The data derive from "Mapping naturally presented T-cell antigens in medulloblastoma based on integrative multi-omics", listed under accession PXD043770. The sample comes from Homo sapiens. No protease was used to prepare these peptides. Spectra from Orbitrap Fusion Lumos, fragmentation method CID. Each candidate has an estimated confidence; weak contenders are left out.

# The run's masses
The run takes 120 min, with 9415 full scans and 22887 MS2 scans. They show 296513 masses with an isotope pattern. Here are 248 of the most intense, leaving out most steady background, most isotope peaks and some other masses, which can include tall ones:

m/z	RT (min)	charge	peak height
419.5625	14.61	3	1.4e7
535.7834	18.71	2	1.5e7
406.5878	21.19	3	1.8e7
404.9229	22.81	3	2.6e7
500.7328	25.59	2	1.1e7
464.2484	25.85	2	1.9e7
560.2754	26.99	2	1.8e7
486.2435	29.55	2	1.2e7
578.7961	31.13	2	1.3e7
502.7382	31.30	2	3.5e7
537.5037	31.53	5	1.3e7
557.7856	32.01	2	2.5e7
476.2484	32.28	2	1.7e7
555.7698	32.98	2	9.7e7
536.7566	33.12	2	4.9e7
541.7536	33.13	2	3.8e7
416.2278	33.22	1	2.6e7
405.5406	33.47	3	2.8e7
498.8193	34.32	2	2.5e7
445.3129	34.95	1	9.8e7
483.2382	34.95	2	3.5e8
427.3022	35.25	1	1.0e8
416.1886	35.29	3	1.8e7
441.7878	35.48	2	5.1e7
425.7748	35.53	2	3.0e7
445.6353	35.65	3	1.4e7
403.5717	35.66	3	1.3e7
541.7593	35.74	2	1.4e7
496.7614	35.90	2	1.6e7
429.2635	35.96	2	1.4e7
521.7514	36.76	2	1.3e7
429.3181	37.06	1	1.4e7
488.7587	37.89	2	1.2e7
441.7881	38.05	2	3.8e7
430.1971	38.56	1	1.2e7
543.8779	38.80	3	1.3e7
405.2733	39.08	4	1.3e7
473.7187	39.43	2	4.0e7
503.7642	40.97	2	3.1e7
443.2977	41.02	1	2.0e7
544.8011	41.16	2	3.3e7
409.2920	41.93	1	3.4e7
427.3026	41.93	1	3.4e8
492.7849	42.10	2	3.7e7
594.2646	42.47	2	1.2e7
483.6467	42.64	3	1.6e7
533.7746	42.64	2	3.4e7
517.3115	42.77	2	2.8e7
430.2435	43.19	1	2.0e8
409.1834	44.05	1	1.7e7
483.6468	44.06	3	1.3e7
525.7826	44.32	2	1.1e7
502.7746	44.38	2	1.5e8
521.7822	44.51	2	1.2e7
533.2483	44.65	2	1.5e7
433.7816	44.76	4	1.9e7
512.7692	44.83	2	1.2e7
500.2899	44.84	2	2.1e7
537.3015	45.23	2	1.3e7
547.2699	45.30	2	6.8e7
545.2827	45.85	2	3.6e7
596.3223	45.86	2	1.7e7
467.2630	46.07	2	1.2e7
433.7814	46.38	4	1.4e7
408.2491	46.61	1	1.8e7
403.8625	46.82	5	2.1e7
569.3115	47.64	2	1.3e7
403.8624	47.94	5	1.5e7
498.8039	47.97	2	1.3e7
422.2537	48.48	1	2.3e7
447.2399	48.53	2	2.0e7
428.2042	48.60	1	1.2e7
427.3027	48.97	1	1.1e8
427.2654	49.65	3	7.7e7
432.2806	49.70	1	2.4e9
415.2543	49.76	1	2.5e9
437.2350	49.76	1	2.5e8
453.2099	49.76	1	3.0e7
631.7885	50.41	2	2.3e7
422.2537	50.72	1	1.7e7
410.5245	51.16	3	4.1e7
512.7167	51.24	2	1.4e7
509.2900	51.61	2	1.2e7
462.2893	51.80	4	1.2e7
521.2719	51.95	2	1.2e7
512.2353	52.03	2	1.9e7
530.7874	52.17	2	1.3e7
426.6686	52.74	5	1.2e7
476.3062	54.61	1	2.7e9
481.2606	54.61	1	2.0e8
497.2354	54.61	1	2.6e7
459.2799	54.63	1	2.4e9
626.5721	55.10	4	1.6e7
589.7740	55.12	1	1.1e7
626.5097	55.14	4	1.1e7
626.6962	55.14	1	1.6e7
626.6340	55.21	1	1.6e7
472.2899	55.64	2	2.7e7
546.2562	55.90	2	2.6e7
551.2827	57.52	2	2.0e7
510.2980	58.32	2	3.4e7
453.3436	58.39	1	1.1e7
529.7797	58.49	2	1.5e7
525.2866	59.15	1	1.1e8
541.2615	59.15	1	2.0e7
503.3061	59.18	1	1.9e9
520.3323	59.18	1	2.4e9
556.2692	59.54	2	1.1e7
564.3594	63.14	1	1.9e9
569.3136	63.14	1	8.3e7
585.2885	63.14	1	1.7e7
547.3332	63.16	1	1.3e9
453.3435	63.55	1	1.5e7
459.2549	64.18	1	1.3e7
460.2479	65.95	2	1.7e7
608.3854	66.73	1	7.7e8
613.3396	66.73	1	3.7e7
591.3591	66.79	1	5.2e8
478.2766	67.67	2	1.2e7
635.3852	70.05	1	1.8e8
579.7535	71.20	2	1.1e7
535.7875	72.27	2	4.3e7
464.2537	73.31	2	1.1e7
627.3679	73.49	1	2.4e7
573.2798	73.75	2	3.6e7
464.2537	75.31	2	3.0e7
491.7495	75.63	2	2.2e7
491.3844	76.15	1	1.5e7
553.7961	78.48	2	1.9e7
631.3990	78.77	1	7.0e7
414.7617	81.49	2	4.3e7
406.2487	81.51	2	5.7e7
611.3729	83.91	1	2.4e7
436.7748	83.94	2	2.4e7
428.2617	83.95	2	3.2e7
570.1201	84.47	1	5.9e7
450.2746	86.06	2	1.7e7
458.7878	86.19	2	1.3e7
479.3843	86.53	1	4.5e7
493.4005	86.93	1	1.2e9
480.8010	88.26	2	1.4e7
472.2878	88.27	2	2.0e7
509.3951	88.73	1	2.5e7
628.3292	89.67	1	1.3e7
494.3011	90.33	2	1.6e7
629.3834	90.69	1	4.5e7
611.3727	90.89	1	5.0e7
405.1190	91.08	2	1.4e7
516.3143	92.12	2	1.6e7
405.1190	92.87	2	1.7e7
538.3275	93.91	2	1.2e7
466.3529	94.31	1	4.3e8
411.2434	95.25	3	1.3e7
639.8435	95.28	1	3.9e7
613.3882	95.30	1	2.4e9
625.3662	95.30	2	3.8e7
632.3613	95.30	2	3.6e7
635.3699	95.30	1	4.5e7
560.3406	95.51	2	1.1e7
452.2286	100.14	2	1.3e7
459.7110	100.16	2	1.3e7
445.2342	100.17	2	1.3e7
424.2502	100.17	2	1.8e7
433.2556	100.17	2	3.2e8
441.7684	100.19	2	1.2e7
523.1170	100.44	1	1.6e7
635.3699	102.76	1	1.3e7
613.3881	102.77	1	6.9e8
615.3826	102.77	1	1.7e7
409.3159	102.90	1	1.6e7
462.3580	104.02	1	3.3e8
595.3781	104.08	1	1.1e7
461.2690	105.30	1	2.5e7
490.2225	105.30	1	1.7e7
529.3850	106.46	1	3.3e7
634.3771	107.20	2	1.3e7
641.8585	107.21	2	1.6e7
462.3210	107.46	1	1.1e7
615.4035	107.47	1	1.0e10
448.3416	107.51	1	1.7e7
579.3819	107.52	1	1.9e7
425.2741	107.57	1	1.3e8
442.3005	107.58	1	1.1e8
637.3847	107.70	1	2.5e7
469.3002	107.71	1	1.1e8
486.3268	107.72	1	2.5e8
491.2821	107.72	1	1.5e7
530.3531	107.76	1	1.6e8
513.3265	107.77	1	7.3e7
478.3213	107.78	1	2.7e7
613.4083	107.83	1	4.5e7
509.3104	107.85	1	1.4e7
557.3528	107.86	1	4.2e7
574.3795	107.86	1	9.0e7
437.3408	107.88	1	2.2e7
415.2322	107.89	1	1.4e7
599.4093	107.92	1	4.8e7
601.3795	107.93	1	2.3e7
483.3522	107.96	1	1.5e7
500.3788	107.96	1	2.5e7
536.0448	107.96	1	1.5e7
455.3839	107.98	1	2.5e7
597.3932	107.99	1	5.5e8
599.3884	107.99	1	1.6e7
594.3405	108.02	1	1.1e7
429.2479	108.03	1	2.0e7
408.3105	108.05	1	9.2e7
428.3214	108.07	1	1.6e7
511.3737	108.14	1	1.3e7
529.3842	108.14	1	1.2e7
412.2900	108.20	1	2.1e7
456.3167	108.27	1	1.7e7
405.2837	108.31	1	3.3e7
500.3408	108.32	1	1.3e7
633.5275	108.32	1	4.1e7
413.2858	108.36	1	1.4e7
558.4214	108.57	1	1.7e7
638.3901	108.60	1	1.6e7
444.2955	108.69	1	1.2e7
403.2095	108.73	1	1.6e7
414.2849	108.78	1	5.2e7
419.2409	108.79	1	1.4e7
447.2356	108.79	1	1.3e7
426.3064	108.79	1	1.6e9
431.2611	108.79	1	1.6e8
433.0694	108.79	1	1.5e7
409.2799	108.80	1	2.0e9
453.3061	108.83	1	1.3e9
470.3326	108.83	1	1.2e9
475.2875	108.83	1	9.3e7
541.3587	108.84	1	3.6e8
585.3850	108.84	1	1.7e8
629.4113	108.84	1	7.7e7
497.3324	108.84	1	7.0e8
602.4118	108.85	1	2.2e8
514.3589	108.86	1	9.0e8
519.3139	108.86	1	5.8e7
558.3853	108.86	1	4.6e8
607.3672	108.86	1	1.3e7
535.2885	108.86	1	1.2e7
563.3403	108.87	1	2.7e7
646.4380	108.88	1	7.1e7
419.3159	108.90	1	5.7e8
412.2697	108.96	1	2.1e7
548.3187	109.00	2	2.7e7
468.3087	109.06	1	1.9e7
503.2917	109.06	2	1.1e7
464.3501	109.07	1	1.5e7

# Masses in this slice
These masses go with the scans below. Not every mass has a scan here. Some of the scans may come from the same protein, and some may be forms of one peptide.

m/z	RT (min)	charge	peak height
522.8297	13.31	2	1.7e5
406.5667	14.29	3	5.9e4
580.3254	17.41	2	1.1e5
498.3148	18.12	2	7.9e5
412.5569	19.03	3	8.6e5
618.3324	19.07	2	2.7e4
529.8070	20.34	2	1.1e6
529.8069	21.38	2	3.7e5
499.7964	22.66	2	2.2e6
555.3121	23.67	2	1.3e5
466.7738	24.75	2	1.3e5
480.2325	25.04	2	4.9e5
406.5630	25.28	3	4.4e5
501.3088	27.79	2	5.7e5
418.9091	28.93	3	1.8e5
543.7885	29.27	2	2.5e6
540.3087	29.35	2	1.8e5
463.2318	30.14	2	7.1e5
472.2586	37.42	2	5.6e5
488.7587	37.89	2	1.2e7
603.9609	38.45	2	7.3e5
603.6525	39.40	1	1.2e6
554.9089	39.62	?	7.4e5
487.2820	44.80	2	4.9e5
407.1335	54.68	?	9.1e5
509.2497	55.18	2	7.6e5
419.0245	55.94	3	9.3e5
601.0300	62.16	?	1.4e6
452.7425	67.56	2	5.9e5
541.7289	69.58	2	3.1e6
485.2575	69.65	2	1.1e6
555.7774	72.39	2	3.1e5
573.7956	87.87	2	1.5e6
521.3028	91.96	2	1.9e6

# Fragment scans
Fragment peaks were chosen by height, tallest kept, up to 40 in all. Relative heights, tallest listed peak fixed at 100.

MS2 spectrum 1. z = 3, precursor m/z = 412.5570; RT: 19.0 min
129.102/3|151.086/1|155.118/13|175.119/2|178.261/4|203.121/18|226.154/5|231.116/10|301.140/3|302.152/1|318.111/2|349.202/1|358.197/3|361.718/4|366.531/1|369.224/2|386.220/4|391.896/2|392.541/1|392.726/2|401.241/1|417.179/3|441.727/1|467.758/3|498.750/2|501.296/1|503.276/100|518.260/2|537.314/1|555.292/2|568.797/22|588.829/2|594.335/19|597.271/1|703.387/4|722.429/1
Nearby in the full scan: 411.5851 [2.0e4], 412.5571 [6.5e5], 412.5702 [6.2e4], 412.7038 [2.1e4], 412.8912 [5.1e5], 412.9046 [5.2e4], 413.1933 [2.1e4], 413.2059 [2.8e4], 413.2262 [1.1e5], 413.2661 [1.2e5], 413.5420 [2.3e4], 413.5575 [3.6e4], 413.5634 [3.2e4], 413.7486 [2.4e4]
ID: VMADPKGKAYR - secure, 99%
Protein: Distal membrane-arm assembly complex protein 1 (DMAC1, Q96GE9)
Identified fragments: y_9^2+ = 503.276 | y_10^2+ = 568.797 | y_5 = 594.335 | a_2 = 203.121 | b_2 = 231.116 | internal PK = 226.154 | y_6^2+ = 361.718 | b_4 = 417.179 | y_8^2+ = 467.758 | internal MAD = 318.111 | y_1 = 175.119 | y_6 = 722.429 | b_3 = 302.152 | y_4 = 537.314

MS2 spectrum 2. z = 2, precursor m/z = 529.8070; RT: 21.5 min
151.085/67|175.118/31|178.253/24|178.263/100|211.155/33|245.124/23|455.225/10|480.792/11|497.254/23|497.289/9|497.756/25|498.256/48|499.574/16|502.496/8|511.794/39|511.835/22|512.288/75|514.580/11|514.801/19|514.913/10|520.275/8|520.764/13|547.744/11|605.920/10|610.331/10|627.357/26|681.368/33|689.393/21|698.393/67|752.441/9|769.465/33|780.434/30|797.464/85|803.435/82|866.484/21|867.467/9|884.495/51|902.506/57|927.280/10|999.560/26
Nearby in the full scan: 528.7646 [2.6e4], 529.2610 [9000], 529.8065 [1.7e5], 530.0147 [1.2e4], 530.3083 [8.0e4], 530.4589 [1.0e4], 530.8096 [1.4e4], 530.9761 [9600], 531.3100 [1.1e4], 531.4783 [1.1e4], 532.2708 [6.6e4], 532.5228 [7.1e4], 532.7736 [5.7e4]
ID: RVNGSLAVSR - secure, 99%
Protein: Protein phosphatase 1B (PPM1B, O75688) (or a close relative)
Identified fragments: b_8 = 797.464 | y_8 = 803.435 | b_7 = 698.393 | y_9 = 902.506 | b_9 = 884.495 | b_7-NH3 = 681.368 | a_8 = 769.465 | y_1 = 175.118 | b_8-NH3 = 780.434 | b_6 = 627.357 | y_2-NH3 = 245.124 | b_9-H2O = 866.484 | y_7 = 689.393 | b_6-NH3 = 610.331 | b_9-NH3 = 867.467

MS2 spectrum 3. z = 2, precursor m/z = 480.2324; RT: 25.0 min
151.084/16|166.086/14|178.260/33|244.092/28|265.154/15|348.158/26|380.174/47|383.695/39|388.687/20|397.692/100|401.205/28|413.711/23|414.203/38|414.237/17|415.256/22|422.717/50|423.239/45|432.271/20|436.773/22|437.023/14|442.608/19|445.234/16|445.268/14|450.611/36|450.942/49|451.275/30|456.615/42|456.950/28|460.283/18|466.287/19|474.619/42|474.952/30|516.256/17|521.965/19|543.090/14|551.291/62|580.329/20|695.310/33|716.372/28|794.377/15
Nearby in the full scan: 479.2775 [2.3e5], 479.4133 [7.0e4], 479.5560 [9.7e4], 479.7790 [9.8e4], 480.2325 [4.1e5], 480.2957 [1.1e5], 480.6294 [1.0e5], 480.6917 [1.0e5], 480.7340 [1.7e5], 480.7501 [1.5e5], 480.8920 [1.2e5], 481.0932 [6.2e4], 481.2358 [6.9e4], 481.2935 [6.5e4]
ID: DQKDHAVF - uncertain, 60%
Protein: DnaJ homolog subfamily A member 1 (DNAJA1, P31689), if the peptide is right
Identified fragments: b_7^2+ = 397.692 | y_7^2+ = 422.717 | y_7-NH3^2+ = 414.203 | b_6 = 695.310 | b_2 = 244.092 | y_6 = 716.372 | b_6^2+ = 348.158 | y_7-H2O^2+ = 413.711 | b_7-H2O^2+ = 388.687 | b_7 = 794.377 | y_2 = 265.154 | y_1 = 166.086

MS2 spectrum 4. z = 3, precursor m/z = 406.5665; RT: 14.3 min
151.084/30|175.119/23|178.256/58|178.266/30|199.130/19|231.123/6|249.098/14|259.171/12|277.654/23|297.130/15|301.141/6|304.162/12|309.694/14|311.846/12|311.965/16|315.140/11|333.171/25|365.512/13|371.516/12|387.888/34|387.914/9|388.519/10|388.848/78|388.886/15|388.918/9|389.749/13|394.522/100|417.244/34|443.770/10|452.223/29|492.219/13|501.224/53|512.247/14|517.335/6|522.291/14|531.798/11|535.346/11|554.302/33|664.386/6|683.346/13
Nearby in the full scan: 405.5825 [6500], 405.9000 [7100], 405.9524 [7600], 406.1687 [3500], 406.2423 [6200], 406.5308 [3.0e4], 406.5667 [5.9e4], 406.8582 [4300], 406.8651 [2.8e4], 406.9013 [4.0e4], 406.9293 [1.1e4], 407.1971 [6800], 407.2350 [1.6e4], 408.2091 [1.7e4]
ID: RLKHEHIER - secure, 99%
Protein: Rho GTPase-activating protein 35 (ARHGAP35, Q9NRY4)
Identified fragments: y_3 = 417.244 | y_4 = 554.302 | y_5-H2O^2+ = 333.171 | y_1 = 175.119 | y_4^2+ = 277.654 | b_8^2+ = 522.291 | y_5 = 683.346 | b_4-H2O^2+ = 259.171 | y_2 = 304.162 | b_4 = 535.346 | b_4-H2O = 517.335 | b_5 = 664.386

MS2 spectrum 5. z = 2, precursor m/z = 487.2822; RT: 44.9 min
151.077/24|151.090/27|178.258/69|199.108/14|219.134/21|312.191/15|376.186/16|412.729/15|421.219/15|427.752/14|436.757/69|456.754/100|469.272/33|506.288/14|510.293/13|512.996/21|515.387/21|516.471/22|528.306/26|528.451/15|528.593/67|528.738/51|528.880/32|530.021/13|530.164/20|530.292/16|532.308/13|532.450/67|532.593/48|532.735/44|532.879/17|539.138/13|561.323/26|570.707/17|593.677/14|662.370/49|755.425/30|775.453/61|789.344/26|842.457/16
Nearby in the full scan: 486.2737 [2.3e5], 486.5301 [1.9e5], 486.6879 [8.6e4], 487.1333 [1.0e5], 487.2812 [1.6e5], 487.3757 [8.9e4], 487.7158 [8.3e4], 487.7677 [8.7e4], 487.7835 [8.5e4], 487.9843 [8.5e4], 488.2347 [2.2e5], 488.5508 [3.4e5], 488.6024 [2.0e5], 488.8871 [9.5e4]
ID: TPLTKDVSL - secure, 99%
Protein: AP-3 complex subunit beta-1 (AP3B1, O00203)
Identified fragments: y_8^2+ = 436.757 | y_7 = 775.453 | y_6 = 662.370 | b_7 = 755.425 | y_5 = 561.323 | y_2 = 219.134 | b_8 = 842.457 | b_3 = 312.191 | b_8-H2O^2+ = 412.729 | b_2 = 199.108 | y_8-H2O^2+ = 427.752

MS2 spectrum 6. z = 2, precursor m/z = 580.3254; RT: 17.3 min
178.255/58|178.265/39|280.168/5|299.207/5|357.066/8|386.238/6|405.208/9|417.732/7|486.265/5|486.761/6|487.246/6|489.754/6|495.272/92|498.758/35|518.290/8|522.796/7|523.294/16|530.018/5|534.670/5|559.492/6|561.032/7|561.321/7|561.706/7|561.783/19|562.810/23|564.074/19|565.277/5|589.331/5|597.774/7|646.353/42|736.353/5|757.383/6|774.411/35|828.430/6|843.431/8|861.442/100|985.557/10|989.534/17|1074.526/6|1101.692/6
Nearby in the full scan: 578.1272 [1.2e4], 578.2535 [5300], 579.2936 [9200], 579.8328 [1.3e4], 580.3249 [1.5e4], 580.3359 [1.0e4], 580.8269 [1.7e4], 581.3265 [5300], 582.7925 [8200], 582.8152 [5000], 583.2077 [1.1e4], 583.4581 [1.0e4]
ID: AVKSQGAITER - secure, 99%
Protein: Receptor expression-enhancing protein 3 (REEP3, Q6NUK4)
Identified fragments: y_8 = 861.442 | y_9^2+ = 495.272 | y_6 = 646.353 | y_7 = 774.411 | y_9 = 989.534 | y_3 = 405.208 | y_4 = 518.290 | y_8-H2O = 843.431 | y_7-NH3 = 757.383 | y_9-NH3^2+ = 486.761 | b_4 = 386.238 | y_9-H2O^2+ = 486.265 | y_5 = 589.331 | b_3 = 299.207

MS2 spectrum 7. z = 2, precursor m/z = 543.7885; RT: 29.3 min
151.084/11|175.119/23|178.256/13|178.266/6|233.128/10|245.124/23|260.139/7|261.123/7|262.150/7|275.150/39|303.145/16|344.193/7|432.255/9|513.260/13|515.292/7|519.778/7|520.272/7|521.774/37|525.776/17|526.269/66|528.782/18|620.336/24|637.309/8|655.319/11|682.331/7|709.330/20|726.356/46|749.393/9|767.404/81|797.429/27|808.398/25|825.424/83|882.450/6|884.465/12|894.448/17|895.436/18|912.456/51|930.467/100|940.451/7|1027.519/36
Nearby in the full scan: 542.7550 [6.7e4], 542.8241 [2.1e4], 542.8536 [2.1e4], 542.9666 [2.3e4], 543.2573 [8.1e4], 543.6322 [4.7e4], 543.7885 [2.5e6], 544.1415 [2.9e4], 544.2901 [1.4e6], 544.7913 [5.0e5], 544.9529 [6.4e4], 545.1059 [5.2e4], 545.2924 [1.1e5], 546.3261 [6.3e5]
ID: RYFSTAVSR - secure, 99%
Protein: HLA class I histocompatibility antigen, alpha chain F (HLA-F, P30511)
Identified fragments: y_8 = 930.467 | b_7 = 825.424 | y_7 = 767.404 | b_8 = 912.456 | b_6 = 726.356 | a_7 = 797.429 | b_7-NH3 = 808.398 | y_6 = 620.336 | y_2-NH3 = 245.124 | y_1 = 175.119 | b_6-NH3 = 709.330 | b_8-NH3 = 895.436 | b_8-H2O = 894.448 | b_2-NH3 = 303.145 | a_8 = 884.465 | b_5 = 655.319 | y_7-H2O = 749.393 | y_4 = 432.255 | b_5-H2O = 637.309 | y_2 = 262.150 | y_5-H2O = 515.292 | y_3-NH3 = 344.193

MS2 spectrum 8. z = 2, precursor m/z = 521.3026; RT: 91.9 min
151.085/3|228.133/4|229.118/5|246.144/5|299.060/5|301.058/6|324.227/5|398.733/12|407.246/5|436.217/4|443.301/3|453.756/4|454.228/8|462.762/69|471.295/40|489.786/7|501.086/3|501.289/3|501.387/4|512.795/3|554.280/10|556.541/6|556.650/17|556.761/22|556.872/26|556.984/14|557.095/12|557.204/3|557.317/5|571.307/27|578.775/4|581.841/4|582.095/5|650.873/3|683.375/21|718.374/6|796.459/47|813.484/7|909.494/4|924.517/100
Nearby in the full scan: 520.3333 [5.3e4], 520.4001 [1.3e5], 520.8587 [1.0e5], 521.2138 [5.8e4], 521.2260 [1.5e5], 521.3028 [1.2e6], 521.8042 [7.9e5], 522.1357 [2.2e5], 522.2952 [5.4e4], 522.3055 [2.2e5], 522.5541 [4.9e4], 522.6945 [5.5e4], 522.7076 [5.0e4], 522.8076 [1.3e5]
ID: LPIFPDLQV - secure, 98%
Protein: Cyclic AMP-dependent transcription factor ATF-6 beta (ATF6B, Q99941)
Identified fragments: b_8 = 924.517 | b_7 = 796.459 | b_4 = 471.295 | y_5 = 571.307 | b_6 = 683.375 | y_5-NH3 = 554.280 | internal PDLQ = 454.228 | y_6 = 718.374 | y_2 = 246.144 | y_2-NH3 = 229.118 | b_3 = 324.227 | y_2-H2O = 228.133 | a_4 = 443.301

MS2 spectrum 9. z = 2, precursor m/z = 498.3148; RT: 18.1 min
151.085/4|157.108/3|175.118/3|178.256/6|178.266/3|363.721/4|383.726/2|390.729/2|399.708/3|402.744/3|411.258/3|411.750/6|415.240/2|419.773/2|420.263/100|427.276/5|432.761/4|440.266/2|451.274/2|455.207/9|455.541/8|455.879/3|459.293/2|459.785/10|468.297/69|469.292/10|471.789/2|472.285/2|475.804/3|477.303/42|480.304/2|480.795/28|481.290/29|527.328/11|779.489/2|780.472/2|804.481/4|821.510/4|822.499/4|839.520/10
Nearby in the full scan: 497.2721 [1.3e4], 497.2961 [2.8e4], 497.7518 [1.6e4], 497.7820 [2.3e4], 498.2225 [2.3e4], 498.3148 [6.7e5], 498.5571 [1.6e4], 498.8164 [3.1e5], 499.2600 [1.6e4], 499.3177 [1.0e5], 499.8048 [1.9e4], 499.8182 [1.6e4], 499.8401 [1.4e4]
ID: RVGRPAALR - probable, 90%
Protein: Receptor activity-modifying protein 2 (RAMP2, O60895)
Identified fragments: y_8^2+ = 420.263 | y_5 = 527.328 | y_8 = 839.520 | y_8-NH3^2+ = 411.750 | b_8-NH3 = 804.481 | b_8 = 821.510 | y_8-NH3 = 822.499 | y_1 = 175.118 | b_8^2+ = 411.258 | y_1-H2O = 157.108 | b_8-NH3^2+ = 402.744

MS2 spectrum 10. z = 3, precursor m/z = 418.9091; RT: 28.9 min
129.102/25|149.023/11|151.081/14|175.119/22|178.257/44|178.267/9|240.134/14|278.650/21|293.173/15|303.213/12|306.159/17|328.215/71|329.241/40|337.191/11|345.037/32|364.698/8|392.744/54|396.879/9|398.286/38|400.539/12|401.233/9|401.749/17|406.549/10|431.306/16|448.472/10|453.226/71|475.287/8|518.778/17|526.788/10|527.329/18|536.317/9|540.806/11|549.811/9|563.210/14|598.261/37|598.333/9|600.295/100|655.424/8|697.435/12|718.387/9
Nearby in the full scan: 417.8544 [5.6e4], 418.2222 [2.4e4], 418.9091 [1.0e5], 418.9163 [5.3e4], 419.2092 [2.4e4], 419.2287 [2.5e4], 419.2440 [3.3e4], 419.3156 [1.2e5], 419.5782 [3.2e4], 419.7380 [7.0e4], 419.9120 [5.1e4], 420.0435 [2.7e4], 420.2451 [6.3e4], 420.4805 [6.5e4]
ID: RLKEKFFMR - secure, 99%
Protein: Son of sevenless homolog 1 (SOS1, Q07889)
Identified fragments: y_4 = 600.295 | b_5^2+ = 328.215 | y_3 = 453.226 | b_6-H2O^2+ = 392.744 | b_3 = 398.286 | y_1 = 175.119 | b_4 = 527.329 | y_2 = 306.159 | b_6^2+ = 401.749 | b_8^2+ = 540.806 | y_8^2+ = 549.811 | b_7^2+ = 475.287 | y_5^2+ = 364.698 | b_5 = 655.424

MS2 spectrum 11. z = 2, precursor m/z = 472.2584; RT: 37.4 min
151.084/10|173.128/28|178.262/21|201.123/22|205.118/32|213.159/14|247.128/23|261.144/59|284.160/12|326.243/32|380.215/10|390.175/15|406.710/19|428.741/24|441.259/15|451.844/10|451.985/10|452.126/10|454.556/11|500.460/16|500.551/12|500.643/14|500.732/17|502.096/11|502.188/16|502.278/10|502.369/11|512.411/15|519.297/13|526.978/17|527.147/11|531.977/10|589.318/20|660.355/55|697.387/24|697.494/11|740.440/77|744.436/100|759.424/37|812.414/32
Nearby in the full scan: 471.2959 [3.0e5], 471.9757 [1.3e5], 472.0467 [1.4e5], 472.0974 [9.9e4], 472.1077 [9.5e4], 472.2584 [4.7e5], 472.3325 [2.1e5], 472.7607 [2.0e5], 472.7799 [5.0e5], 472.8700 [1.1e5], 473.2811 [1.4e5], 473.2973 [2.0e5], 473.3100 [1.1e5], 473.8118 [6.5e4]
ID: SPVAKDVDL - secure, 99%
Protein: Transitional endoplasmic reticulum ATPase (VCP, P55072)
Identified fragments: y_6 = 660.355 | y_7 = 759.424 | b_8 = 812.414 | y_8^2+ = 428.741 | b_7 = 697.387 | y_2 = 247.128 | y_5 = 589.318 | b_8^2+ = 406.710 | b_3 = 284.160 | y_7^2+ = 380.215

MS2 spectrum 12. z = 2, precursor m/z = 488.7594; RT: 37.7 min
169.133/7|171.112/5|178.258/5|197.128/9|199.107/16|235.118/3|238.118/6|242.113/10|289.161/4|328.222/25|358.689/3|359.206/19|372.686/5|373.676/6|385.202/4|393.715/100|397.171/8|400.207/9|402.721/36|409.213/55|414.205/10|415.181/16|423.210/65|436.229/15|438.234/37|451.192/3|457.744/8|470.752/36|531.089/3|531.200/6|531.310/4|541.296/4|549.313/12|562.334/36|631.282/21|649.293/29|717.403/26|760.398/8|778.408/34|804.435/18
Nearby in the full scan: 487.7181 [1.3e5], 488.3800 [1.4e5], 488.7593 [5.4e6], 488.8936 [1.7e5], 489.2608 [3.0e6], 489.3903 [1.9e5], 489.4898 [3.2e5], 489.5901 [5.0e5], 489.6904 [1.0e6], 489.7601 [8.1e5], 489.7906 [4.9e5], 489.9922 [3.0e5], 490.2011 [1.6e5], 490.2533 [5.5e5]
ID: TPSEPHPVL - secure, 99%
Protein: YTH domain-containing family protein 2 (YTHDF2, Q9Y5A9)
Identified fragments: b_8^2+ = 423.210 | y_8^2+ = 438.234 | y_5 = 562.334 | y_7 = 778.408 | b_6 = 649.293 | y_3 = 328.222 | b_6-H2O = 631.282 | b_4 = 415.181 | b_2 = 199.107 | b_8-H2O^2+ = 414.205 | internal PV = 197.128 | y_7-H2O = 760.398 | b_4-H2O = 397.171 | internal PV-CO = 169.133 | b_7^2+ = 373.676 | a_2 = 171.112 | internal PH = 235.118 | internal SEPH = 451.192
Probable co-eluting peptide: ATSPALFNR (2+), giving y_2 = 289.161 | y_3 = 436.229 | b_6 = 541.296 | y_4 = 549.313 | y_6 = 717.403 | y_7 = 804.435

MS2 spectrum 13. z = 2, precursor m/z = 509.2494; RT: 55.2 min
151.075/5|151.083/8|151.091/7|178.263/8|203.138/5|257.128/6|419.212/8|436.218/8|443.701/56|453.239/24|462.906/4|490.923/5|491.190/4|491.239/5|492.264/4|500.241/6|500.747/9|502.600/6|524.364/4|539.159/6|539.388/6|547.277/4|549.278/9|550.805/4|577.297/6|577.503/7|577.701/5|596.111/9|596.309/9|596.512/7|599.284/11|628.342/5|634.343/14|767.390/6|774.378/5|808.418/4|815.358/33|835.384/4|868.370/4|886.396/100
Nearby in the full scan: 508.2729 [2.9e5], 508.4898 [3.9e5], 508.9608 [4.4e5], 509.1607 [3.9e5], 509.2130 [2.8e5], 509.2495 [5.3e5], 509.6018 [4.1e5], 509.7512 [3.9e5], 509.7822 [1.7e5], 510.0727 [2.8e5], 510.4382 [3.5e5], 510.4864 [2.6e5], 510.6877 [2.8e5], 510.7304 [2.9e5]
ID: MPVEAASEAL - probable, 90%
Protein: Protocadherin-12 (PCDH12, Q9NPG4)
Identified fragments: b_9 = 886.396 | b_8 = 815.358 | b_6 = 599.284 | y_4 = 419.212 | p-H2O^2+ = 500.241 | y_2 = 203.138

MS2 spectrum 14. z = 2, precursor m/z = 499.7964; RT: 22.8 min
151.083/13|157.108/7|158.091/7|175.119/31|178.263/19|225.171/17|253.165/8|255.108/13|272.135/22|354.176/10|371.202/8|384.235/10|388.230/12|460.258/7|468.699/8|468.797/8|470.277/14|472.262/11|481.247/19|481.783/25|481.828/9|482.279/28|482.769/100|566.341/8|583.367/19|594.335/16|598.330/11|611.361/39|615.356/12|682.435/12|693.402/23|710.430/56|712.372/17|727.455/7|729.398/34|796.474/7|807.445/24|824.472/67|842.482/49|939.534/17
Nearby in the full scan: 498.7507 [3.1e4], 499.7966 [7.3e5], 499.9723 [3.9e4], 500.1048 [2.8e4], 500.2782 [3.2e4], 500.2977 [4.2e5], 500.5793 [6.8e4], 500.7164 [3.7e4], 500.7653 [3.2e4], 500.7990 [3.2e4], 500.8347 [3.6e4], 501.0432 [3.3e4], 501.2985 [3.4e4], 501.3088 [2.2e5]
ID: RLNNIVNR - secure, 99%
Protein: B-cell lymphoma 6 protein (BCL6, P41182)
Identified fragments: b_7 = 824.472 | b_6 = 710.430 | y_7 = 842.482 | b_5 = 611.361 | y_6 = 729.398 | y_1 = 175.119 | b_7-NH3 = 807.445 | b_6-NH3 = 693.402 | y_2-NH3 = 272.135 | a_5 = 583.367 | b_4-NH3 = 481.247 | y_6-NH3 = 712.372 | b_5-NH3 = 594.335 | a_6 = 682.435 | y_3 = 388.230 | y_5 = 615.356 | y_5-NH3 = 598.330 | b_3 = 384.235 | b_2-NH3 = 253.165 | y_3-NH3 = 371.202 | a_7 = 796.474 | y_1-NH3 = 158.091 | y_1-H2O = 157.108

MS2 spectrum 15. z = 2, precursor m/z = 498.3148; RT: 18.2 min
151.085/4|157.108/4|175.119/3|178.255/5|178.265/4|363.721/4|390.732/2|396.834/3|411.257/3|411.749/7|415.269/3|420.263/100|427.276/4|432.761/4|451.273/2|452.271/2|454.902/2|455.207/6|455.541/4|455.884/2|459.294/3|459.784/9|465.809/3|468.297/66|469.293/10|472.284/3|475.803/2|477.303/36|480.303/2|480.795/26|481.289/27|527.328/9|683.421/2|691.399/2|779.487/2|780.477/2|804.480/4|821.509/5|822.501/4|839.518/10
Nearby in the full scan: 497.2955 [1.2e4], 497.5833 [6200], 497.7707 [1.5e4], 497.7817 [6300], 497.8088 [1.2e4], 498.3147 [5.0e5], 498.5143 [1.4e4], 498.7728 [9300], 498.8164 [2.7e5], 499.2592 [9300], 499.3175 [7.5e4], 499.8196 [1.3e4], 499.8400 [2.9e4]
Same precursor as scan 9 and at about the same time. Recurring here: scan 9's b_8, b_8^2+, y_1, y_5, y_8 and y_8^2+.
ID: RVGRPAALR - secure, 99%
Protein: Receptor activity-modifying protein 2 (RAMP2, O60895)
Identified fragments: y_8^2+ = 420.263 | b_4 = 469.293 | y_8 = 839.518 | y_5 = 527.328 | y_8-NH3^2+ = 411.749 | b_8 = 821.509 | b_8-NH3 = 804.480 | y_1-H2O = 157.108 | y_1 = 175.119 | b_8^2+ = 411.257 | b_7-NH3 = 691.399 | b_4-NH3 = 452.271

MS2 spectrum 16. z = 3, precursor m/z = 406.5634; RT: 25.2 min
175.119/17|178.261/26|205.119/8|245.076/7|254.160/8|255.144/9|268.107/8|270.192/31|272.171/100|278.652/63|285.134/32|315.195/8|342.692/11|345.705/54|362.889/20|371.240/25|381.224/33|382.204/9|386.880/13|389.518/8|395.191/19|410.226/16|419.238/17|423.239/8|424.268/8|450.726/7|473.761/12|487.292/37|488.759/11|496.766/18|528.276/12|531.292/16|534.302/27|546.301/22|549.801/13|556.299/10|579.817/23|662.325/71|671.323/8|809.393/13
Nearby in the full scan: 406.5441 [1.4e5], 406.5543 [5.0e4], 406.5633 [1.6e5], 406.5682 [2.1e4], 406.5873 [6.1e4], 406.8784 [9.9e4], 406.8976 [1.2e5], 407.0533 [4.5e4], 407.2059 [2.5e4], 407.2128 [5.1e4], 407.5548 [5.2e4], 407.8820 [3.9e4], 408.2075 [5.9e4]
ID: RLEERYVPR - secure, 99%
Protein: G1/S-specific cyclin-D3 (CCND3, P30281)
Identified fragments: y_2 = 272.171 | y_5^2+ = 345.705 | b_3-H2O = 381.224 | b_2 = 270.192 | y_4 = 534.302 | y_3 = 371.240 | y_1 = 175.119 | y_6^2+ = 410.226 | y_8^2+ = 531.292 | b_7^2+ = 473.761 | b_4 = 528.276 | b_5^2+ = 342.692 | y_2-NH3 = 255.144 | b_3-NH3 = 382.204 | y_2-H2O = 254.160
Probable co-eluting peptide: RYVQDFHPR (3+), giving b_3 = 419.238 | y_4 = 556.299 | b_5 = 662.325 | y_5 = 671.323 | b_6 = 809.393

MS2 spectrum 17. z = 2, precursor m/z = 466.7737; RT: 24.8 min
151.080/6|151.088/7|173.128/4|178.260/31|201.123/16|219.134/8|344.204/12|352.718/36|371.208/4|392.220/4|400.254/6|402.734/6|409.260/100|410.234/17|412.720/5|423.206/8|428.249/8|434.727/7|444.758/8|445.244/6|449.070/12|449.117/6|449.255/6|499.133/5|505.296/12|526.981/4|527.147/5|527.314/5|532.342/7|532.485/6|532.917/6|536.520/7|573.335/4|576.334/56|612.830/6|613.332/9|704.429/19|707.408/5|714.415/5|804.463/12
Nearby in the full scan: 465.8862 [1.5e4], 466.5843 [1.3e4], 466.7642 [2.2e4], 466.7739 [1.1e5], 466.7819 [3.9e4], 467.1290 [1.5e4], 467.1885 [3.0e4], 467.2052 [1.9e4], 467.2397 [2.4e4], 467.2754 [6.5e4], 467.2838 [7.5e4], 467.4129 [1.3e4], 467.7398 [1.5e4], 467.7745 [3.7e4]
ID: DLKAKSASI - probable, 85% or IDKATGKIS - outside chance, 10%
The fragments do not clearly separate these candidates.
Protein: Utrophin (UTRN, P46939)
Identified fragments under the best match: y_8^2+ = 409.260 | y_6 = 576.334 | y_7^2+ = 352.718 | y_7 = 704.429 | a_2 = 201.123 | y_7-NH3^2+ = 344.204 | y_5 = 505.296 | y_2 = 219.134 | b_4 = 428.249 | y_8-H2O^2+ = 400.254 | b_7 = 714.415 | b_8-H2O^2+ = 392.220

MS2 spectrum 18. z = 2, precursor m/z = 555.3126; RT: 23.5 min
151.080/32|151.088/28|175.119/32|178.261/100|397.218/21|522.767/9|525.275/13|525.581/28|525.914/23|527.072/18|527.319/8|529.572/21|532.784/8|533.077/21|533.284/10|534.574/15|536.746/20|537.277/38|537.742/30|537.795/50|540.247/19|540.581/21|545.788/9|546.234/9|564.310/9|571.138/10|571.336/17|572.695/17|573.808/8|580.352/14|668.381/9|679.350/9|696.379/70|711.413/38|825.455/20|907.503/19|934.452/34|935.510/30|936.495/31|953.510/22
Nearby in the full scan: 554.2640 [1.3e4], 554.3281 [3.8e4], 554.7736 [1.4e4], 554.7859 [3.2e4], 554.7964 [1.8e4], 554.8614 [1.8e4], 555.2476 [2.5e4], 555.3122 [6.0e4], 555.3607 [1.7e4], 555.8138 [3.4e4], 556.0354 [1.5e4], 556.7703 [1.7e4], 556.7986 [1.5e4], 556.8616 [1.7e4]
ID: RQNPSLPAAR - secure, 99%
Protein: PH domain leucine-rich repeat-containing protein phosphatase 1 (PHLPP1, O60346)
Identified fragments: b_6 = 696.379 | y_7 = 711.413 | y_1 = 175.119 | y_9-NH3 = 936.495 | b_9 = 935.510 | y_9 = 953.510 | b_7^2+ = 397.218 | y_8 = 825.455 | a_9 = 907.503 | b_6-NH3 = 679.350 | a_6 = 668.381

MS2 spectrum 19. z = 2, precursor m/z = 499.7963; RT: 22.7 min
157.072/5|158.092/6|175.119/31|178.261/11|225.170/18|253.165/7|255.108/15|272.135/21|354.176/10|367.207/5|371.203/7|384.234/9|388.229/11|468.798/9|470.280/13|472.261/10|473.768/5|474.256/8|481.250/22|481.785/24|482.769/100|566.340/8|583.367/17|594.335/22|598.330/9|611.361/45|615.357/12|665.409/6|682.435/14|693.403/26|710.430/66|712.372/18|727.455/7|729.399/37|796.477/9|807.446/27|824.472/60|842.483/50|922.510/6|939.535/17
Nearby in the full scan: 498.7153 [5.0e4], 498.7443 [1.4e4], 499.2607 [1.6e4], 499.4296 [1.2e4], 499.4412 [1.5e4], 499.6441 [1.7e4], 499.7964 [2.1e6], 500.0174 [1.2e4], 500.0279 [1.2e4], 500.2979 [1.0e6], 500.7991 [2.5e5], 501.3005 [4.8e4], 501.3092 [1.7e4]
The same precursor as scan 14 and at about the same time. Recurring here: scan 14's b_5, b_6, b_7, y_1, y_3, y_5, y_6 and y_7.
ID: RLNNIVNR - secure, 99%
Protein: B-cell lymphoma 6 protein (BCL6, P41182)
Identified fragments: b_6 = 710.430 | b_7 = 824.472 | y_7 = 842.483 | b_5 = 611.361 | y_6 = 729.399 | y_1 = 175.119 | b_7-NH3 = 807.446 | b_6-NH3 = 693.403 | b_4-NH3 = 481.250 | b_5-NH3 = 594.335 | y_2-NH3 = 272.135 | y_6-NH3 = 712.372 | a_5 = 583.367 | a_6 = 682.435 | y_5 = 615.357 | y_3 = 388.229 | b_3 = 384.234 | y_5-NH3 = 598.330 | a_7 = 796.477 | y_3-NH3 = 371.203 | b_2-NH3 = 253.165 | y_1-NH3 = 158.092 | b_3-NH3 = 367.207

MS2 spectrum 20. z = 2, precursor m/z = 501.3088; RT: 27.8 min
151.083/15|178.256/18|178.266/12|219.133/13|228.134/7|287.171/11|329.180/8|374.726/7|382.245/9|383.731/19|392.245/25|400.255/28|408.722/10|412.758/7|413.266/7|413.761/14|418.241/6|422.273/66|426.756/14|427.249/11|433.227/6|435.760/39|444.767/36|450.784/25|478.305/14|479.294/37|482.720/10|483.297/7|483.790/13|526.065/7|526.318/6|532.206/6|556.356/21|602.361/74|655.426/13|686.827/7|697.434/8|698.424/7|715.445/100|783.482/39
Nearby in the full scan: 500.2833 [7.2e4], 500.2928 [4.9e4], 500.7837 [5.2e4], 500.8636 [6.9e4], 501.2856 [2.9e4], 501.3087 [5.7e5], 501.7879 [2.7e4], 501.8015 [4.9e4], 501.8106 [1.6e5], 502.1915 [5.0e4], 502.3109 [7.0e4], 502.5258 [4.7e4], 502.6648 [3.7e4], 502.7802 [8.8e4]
ID: TGKIRVQSL - secure, 99%
Protein: Utrophin (UTRN, P46939)
Identified fragments: y_6 = 715.445 | y_5 = 602.361 | y_7^2+ = 422.273 | b_8^2+ = 435.760 | b_7 = 783.482 | b_4 = 400.255 | y_8^2+ = 450.784 | b_7^2+ = 392.245 | b_5 = 556.356 | b_7-NH3^2+ = 383.731 | b_8-H2O^2+ = 426.756 | y_7-NH3^2+ = 413.761 | b_6 = 655.426 | y_2 = 219.133 | b_3 = 287.171 | b_8-NH3^2+ = 427.249 | b_4-H2O = 382.245 | y_3-H2O = 329.180 | y_6-H2O = 697.434 | internal VQ = 228.134 | y_6-NH3 = 698.424 | y_7-H2O^2+ = 413.266

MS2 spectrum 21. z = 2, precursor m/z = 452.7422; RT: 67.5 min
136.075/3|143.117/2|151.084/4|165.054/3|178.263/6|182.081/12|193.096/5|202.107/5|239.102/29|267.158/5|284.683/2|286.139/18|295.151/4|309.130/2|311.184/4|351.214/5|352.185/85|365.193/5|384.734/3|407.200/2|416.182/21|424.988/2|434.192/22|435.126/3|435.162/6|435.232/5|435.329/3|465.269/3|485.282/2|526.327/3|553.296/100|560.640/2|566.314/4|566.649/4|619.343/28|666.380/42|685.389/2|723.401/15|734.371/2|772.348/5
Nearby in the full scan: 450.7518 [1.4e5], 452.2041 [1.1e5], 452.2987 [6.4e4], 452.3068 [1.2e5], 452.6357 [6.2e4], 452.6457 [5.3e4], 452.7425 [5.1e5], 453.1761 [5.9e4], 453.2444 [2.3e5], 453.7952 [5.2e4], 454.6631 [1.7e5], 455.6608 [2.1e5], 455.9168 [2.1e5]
ID: AVDPGLLGY - secure, 99%
Protein: Atrophin-1 (ATN1, P54259)
Identified fragments: b_6 = 553.296 | y_3 = 352.185 | b_7 = 666.380 | y_2 = 239.102 | y_6 = 619.343 | b_3 = 286.139 | b_8 = 723.401 | y_1 = 182.081 | imm(Y) = 136.075 | y_4 = 465.269 | y_7 = 734.371 | a_2 = 143.117

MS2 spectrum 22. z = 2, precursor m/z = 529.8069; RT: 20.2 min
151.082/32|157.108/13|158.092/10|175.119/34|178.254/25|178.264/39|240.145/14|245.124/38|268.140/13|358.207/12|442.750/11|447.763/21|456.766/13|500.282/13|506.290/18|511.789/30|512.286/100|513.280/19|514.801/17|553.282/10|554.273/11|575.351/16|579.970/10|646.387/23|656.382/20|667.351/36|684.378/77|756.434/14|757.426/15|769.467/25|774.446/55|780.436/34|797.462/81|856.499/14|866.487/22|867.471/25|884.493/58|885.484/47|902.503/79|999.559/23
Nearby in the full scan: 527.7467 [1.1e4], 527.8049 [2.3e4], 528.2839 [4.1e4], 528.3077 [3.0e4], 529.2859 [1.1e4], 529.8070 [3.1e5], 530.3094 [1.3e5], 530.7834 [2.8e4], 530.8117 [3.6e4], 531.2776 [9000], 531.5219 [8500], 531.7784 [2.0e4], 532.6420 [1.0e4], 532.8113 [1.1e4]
ID: RQQASIISR - secure, 99%
Protein: Intraflagellar transport protein 81 homolog (IFT81, Q8WYA0)
Identified fragments: b_7 = 797.462 | y_8 = 902.503 | b_6 = 684.378 | b_8 = 884.493 | y_7 = 774.446 | y_8-NH3 = 885.484 | y_2-NH3 = 245.124 | b_6-NH3 = 667.351 | b_7-NH3 = 780.436 | y_1 = 175.119 | a_7 = 769.467 | b_8-NH3 = 867.471 | y_6 = 646.387 | b_8-H2O = 866.487 | a_6 = 656.382 | y_5 = 575.351 | y_7-NH3 = 757.426 | y_7-H2O = 756.434 | a_8 = 856.499 | y_1-H2O = 157.108 | b_2-NH3 = 268.140 | y_3-NH3 = 358.207 | b_5-NH3 = 554.273 | b_8^2+ = 442.750 | b_5-H2O = 553.282 | y_1-NH3 = 158.092

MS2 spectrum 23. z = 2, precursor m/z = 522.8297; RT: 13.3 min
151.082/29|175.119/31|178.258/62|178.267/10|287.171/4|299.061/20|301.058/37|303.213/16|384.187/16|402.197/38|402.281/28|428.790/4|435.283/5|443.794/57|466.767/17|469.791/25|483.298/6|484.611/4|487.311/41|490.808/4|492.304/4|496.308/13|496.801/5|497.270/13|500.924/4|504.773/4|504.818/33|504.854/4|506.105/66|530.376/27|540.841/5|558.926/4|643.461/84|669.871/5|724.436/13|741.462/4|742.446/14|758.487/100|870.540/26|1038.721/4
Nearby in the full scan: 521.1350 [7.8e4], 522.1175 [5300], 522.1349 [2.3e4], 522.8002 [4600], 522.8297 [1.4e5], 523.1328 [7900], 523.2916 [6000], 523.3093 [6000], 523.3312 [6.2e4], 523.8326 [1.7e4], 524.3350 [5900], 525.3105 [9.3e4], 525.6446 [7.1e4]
ID: ASKDLKVKR - secure, 99%
Protein: Histone H2A.Z (H2AZ1, P0C0S5) (or a close relative)
Identified fragments: y_6 = 758.487 | y_5 = 643.461 | y_7^2+ = 443.794 | y_8^2+ = 487.311 | b_4 = 402.197 | y_1 = 175.119 | y_3 = 402.281 | y_4 = 530.376 | b_8 = 870.540 | b_4-H2O = 384.187 | y_2 = 303.213 | b_7 = 742.446 | b_5-H2O = 497.270 | b_7-H2O = 724.436 | y_7-NH3^2+ = 435.283 | y_6-NH3 = 741.462 | b_3 = 287.171

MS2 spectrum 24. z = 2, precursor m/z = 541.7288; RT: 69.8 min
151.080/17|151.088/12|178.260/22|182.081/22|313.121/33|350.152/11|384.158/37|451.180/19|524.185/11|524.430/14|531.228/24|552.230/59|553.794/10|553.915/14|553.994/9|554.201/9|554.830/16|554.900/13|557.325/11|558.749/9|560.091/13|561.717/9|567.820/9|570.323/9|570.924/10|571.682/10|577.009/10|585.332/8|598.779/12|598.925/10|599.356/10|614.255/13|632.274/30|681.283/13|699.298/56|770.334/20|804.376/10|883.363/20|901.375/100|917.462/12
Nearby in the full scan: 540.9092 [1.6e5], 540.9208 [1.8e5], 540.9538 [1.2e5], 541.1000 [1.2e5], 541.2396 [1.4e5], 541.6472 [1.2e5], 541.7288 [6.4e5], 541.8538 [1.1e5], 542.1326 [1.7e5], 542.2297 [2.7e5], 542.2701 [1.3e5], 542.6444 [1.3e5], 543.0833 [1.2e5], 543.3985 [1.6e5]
ID: ATDYTFAMY - secure, 99%
Protein: G1/S-specific cyclin-D3 (CCND3, P30281)
Identified fragments: b_8 = 901.375 | b_5 = 552.230 | b_6 = 699.298 | y_3 = 384.158 | y_2 = 313.121 | y_5 = 632.274 | y_4 = 531.228 | y_1 = 182.081 | b_7 = 770.334 | b_8-H2O = 883.363 | b_4 = 451.180 | b_6-H2O = 681.283 | internal FAM = 350.152

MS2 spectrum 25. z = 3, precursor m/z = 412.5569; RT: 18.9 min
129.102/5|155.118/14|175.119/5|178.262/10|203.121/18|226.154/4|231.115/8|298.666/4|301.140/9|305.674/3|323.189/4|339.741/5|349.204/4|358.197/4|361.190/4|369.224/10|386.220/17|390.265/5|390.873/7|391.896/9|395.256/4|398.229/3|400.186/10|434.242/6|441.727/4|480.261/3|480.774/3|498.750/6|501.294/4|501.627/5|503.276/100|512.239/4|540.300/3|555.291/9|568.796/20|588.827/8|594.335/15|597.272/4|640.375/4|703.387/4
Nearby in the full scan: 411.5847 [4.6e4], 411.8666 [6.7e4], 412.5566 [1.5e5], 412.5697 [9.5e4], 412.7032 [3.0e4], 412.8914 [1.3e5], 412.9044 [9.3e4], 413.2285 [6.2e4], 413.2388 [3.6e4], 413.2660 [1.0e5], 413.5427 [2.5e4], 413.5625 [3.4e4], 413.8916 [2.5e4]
Same precursor as scan 1 and at about the same time. Shared peaks include scan 1's b_2, y_1, y_5, y_9^2+ and y_10^2+.
ID: VMADPKGKAYR - probable, 90%
Protein: Distal membrane-arm assembly complex protein 1 (DMAC1, Q96GE9)
Identified fragments: y_9^2+ = 503.276 | y_10^2+ = 568.796 | a_2 = 203.121 | y_5 = 594.335 | b_2 = 231.115 | y_1 = 175.119 | internal PK = 226.154

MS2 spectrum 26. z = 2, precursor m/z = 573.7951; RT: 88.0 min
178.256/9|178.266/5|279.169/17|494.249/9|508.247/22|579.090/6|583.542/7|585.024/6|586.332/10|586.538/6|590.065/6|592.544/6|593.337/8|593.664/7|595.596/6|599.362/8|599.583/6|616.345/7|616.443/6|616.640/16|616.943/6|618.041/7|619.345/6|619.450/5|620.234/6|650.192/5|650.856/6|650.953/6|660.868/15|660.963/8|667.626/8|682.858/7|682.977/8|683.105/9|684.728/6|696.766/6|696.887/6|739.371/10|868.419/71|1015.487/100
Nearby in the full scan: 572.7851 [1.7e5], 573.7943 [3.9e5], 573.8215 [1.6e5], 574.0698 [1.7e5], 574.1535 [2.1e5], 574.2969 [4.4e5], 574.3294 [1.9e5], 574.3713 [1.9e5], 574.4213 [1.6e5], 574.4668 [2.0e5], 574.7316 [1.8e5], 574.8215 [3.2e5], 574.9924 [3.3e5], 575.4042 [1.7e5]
ID: IPVWDQEFL - probable, 90%
Protein: S-phase kinase-associated protein 1 (SKP1, P63208)
Identified fragments: b_8 = 1015.487 | b_7 = 868.419 | y_2 = 279.169 | b_6 = 739.371

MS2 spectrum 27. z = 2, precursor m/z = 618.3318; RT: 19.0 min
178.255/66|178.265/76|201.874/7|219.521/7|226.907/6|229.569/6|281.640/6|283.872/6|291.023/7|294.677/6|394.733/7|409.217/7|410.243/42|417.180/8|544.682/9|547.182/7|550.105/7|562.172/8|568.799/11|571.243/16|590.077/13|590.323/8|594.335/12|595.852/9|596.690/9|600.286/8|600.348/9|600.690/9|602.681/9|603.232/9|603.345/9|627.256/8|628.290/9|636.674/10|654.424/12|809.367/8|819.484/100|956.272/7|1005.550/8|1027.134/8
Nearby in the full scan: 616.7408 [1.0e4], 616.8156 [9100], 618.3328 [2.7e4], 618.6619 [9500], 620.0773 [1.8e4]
The same neutral mass as scan 1, in a different charge state and at about the same time. Shared peaks include scan 1's b_4, y_5 and y_10^2+.
ID: VMADPKGKAYR - secure, 99%
Protein: Distal membrane-arm assembly complex protein 1 (DMAC1, Q96GE9)
Identified fragments: y_7 = 819.484 | y_7^2+ = 410.243 | y_5 = 594.335 | y_10^2+ = 568.799 | b_4 = 417.180 | y_9 = 1005.550 | y_3 = 409.217

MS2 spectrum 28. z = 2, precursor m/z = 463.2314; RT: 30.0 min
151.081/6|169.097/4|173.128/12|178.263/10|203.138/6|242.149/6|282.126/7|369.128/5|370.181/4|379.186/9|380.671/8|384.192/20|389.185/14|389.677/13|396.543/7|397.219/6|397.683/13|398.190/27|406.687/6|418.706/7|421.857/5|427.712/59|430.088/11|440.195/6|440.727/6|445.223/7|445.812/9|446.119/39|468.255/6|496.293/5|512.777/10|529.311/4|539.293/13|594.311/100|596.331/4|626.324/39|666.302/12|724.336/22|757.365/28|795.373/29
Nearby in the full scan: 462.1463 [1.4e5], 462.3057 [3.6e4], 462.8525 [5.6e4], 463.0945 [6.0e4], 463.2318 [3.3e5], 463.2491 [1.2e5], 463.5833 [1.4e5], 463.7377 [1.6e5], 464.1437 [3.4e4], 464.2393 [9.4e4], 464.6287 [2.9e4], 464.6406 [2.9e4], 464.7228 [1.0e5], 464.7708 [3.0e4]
ID: APMSAAHQL - secure, 99%
Protein: Atrophin-1 (ATN1, P54259)
Identified fragments: y_8^2+ = 427.712 | y_6 = 626.324 | y_7 = 757.365 | b_8^2+ = 397.683 | y_5 = 539.293 | b_7 = 666.302 | y_7^2+ = 379.186 | y_8-H2O^2+ = 418.706 | b_3-H2O = 282.126 | y_2-H2O = 242.149 | y_4 = 468.255 | b_5-H2O = 440.195 | y_3 = 397.219 | b_2 = 169.097 | y_7-H2O^2+ = 370.181

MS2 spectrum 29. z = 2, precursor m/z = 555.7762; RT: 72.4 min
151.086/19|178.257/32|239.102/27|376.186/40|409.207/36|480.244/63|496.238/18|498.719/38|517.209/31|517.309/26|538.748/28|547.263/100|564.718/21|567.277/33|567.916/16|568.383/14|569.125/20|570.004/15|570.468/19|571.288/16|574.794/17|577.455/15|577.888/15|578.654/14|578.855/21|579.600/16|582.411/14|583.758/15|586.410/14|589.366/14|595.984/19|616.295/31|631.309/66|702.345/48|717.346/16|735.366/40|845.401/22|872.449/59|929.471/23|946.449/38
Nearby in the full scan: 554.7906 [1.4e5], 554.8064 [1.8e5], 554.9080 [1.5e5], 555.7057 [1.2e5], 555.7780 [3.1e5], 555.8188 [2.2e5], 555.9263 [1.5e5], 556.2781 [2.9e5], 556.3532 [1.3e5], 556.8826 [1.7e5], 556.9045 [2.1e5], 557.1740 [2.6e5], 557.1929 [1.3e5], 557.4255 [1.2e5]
ID: FLDPASAGIGY - secure, 99%
Protein: Rho GTPase-activating protein 35 (ARHGAP35, Q9NRY4)
Identified fragments: p-NH3^2+ = 547.263 | b_6 = 631.309 | y_5 = 480.244 | b_9 = 872.449 | b_7 = 702.345 | b_3 = 376.186 | y_8 = 735.366 | y_4 = 409.207 | y_6 = 567.277 | y_2 = 239.102 | b_10 = 929.471

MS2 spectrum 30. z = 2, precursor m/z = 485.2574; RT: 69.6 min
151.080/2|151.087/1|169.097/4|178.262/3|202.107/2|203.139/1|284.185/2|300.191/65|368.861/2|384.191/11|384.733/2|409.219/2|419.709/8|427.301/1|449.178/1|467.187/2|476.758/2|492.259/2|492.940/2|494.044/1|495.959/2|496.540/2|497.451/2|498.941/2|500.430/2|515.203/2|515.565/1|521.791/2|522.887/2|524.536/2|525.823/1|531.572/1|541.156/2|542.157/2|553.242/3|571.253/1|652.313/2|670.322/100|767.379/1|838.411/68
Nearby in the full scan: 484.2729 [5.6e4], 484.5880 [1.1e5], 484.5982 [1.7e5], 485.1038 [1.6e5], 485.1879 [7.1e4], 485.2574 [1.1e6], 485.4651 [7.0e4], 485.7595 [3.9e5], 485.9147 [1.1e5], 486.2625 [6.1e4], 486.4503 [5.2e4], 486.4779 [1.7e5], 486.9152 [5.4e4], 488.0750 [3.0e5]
ID: MPIGGDVPAL - probable, 90%
Protein: Utrophin (UTRN, P46939)
Identified fragments: b_7 = 670.322 | b_9 = 838.411 | y_3 = 300.191 | internal PA = 169.097 | b_6-H2O = 553.242 | b_7-H2O = 652.313 | b_8 = 767.379 | y_2 = 203.139 | b_6 = 571.253

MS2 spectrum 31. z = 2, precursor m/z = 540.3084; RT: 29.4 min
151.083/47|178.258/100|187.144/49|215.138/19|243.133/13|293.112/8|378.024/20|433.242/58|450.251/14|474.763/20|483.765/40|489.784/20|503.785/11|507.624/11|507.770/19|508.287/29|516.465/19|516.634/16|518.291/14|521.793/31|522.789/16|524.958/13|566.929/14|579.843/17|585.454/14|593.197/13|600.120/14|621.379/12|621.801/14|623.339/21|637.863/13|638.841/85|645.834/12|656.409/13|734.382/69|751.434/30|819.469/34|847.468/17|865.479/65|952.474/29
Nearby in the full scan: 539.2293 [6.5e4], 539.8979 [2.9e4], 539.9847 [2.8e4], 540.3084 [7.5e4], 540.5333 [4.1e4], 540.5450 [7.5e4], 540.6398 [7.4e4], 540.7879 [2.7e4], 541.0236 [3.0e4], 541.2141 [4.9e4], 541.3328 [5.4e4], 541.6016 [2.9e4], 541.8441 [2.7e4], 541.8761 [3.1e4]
ID: no peptide assigned

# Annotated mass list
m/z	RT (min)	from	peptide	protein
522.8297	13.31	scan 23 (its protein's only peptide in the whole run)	ASKDLKVKR	H2AZ1 (or a close relative) (rests on one peptide)
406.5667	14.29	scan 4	RLKHEHIER	ARHGAP35
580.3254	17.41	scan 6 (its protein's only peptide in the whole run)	AVKSQGAITER	REEP3 (rests on one peptide)
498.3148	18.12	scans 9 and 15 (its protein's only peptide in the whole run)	RVGRPAALR	RAMP2 (rests on one peptide)
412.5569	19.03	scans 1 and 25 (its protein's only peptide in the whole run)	VMADPKGKAYR	DMAC1 (rests on one peptide)
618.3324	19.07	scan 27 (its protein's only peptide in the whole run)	VMADPKGKAYR	DMAC1 (rests on one peptide)
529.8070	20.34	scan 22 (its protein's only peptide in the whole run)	RQQASIISR	IFT81 (rests on one peptide)
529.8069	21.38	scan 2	RVNGSLAVSR	PPM1B (or a close relative)
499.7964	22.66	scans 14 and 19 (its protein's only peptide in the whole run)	RLNNIVNR	BCL6 (rests on one peptide)
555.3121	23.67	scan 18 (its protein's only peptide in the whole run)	RQNPSLPAAR	PHLPP1 (rests on one peptide)
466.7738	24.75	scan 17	DLKAKSASI	UTRN
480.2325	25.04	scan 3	DQKDHAVF (uncertain)	DNAJA1, if the peptide is right
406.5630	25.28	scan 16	RLEERYVPR	CCND3
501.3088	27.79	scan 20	TGKIRVQSL	UTRN
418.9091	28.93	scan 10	RLKEKFFMR	SOS1
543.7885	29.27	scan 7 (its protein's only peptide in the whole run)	RYFSTAVSR	HLA-F (rests on one peptide)
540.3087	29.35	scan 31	unlabelled	-
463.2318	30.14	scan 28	APMSAAHQL	ATN1
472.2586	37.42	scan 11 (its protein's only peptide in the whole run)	SPVAKDVDL	VCP (rests on one peptide)
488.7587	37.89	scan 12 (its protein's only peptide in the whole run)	TPSEPHPVL	YTHDF2 (rests on one peptide)
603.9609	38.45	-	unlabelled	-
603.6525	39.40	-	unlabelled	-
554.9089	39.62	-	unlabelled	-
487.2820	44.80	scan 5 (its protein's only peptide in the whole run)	TPLTKDVSL	AP3B1 (rests on one peptide)
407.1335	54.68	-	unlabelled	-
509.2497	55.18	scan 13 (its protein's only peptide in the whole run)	MPVEAASEAL	PCDH12 (rests on one peptide)
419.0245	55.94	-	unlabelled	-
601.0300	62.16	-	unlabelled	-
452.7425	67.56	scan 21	AVDPGLLGY	ATN1
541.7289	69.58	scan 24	ATDYTFAMY	CCND3
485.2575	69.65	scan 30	MPIGGDVPAL	UTRN
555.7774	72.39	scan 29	FLDPASAGIGY	ARHGAP35
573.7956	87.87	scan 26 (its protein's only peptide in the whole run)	IPVWDQEFL	SKP1 (rests on one peptide)
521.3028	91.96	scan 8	LPIFPDLQV	ATF6B

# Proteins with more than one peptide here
- Scans 4 and 29: 2 peptides of Rho GTPase-activating protein 35 (ARHGAP35, Q9NRY4). These scans cover residues 327-335 and 732-742 of its 1499 residues.
- Scans 16 and 24: 2 peptides of G1/S-specific cyclin-D3 (CCND3, P30281). These scans cover residues 33-41 and 190-198 of its 292 residues.
- Scans 17, 20 and 30: 3 peptides of Utrophin (UTRN, P46939). These scans cover residues 2542-2550, 2586-2595 and 2948-2956 of its 3433 residues.
- Scans 21 and 28: 2 peptides of Atrophin-1 (ATN1, P54259). These scans cover residues 910-918 and 1132-1140 of its 1190 residues.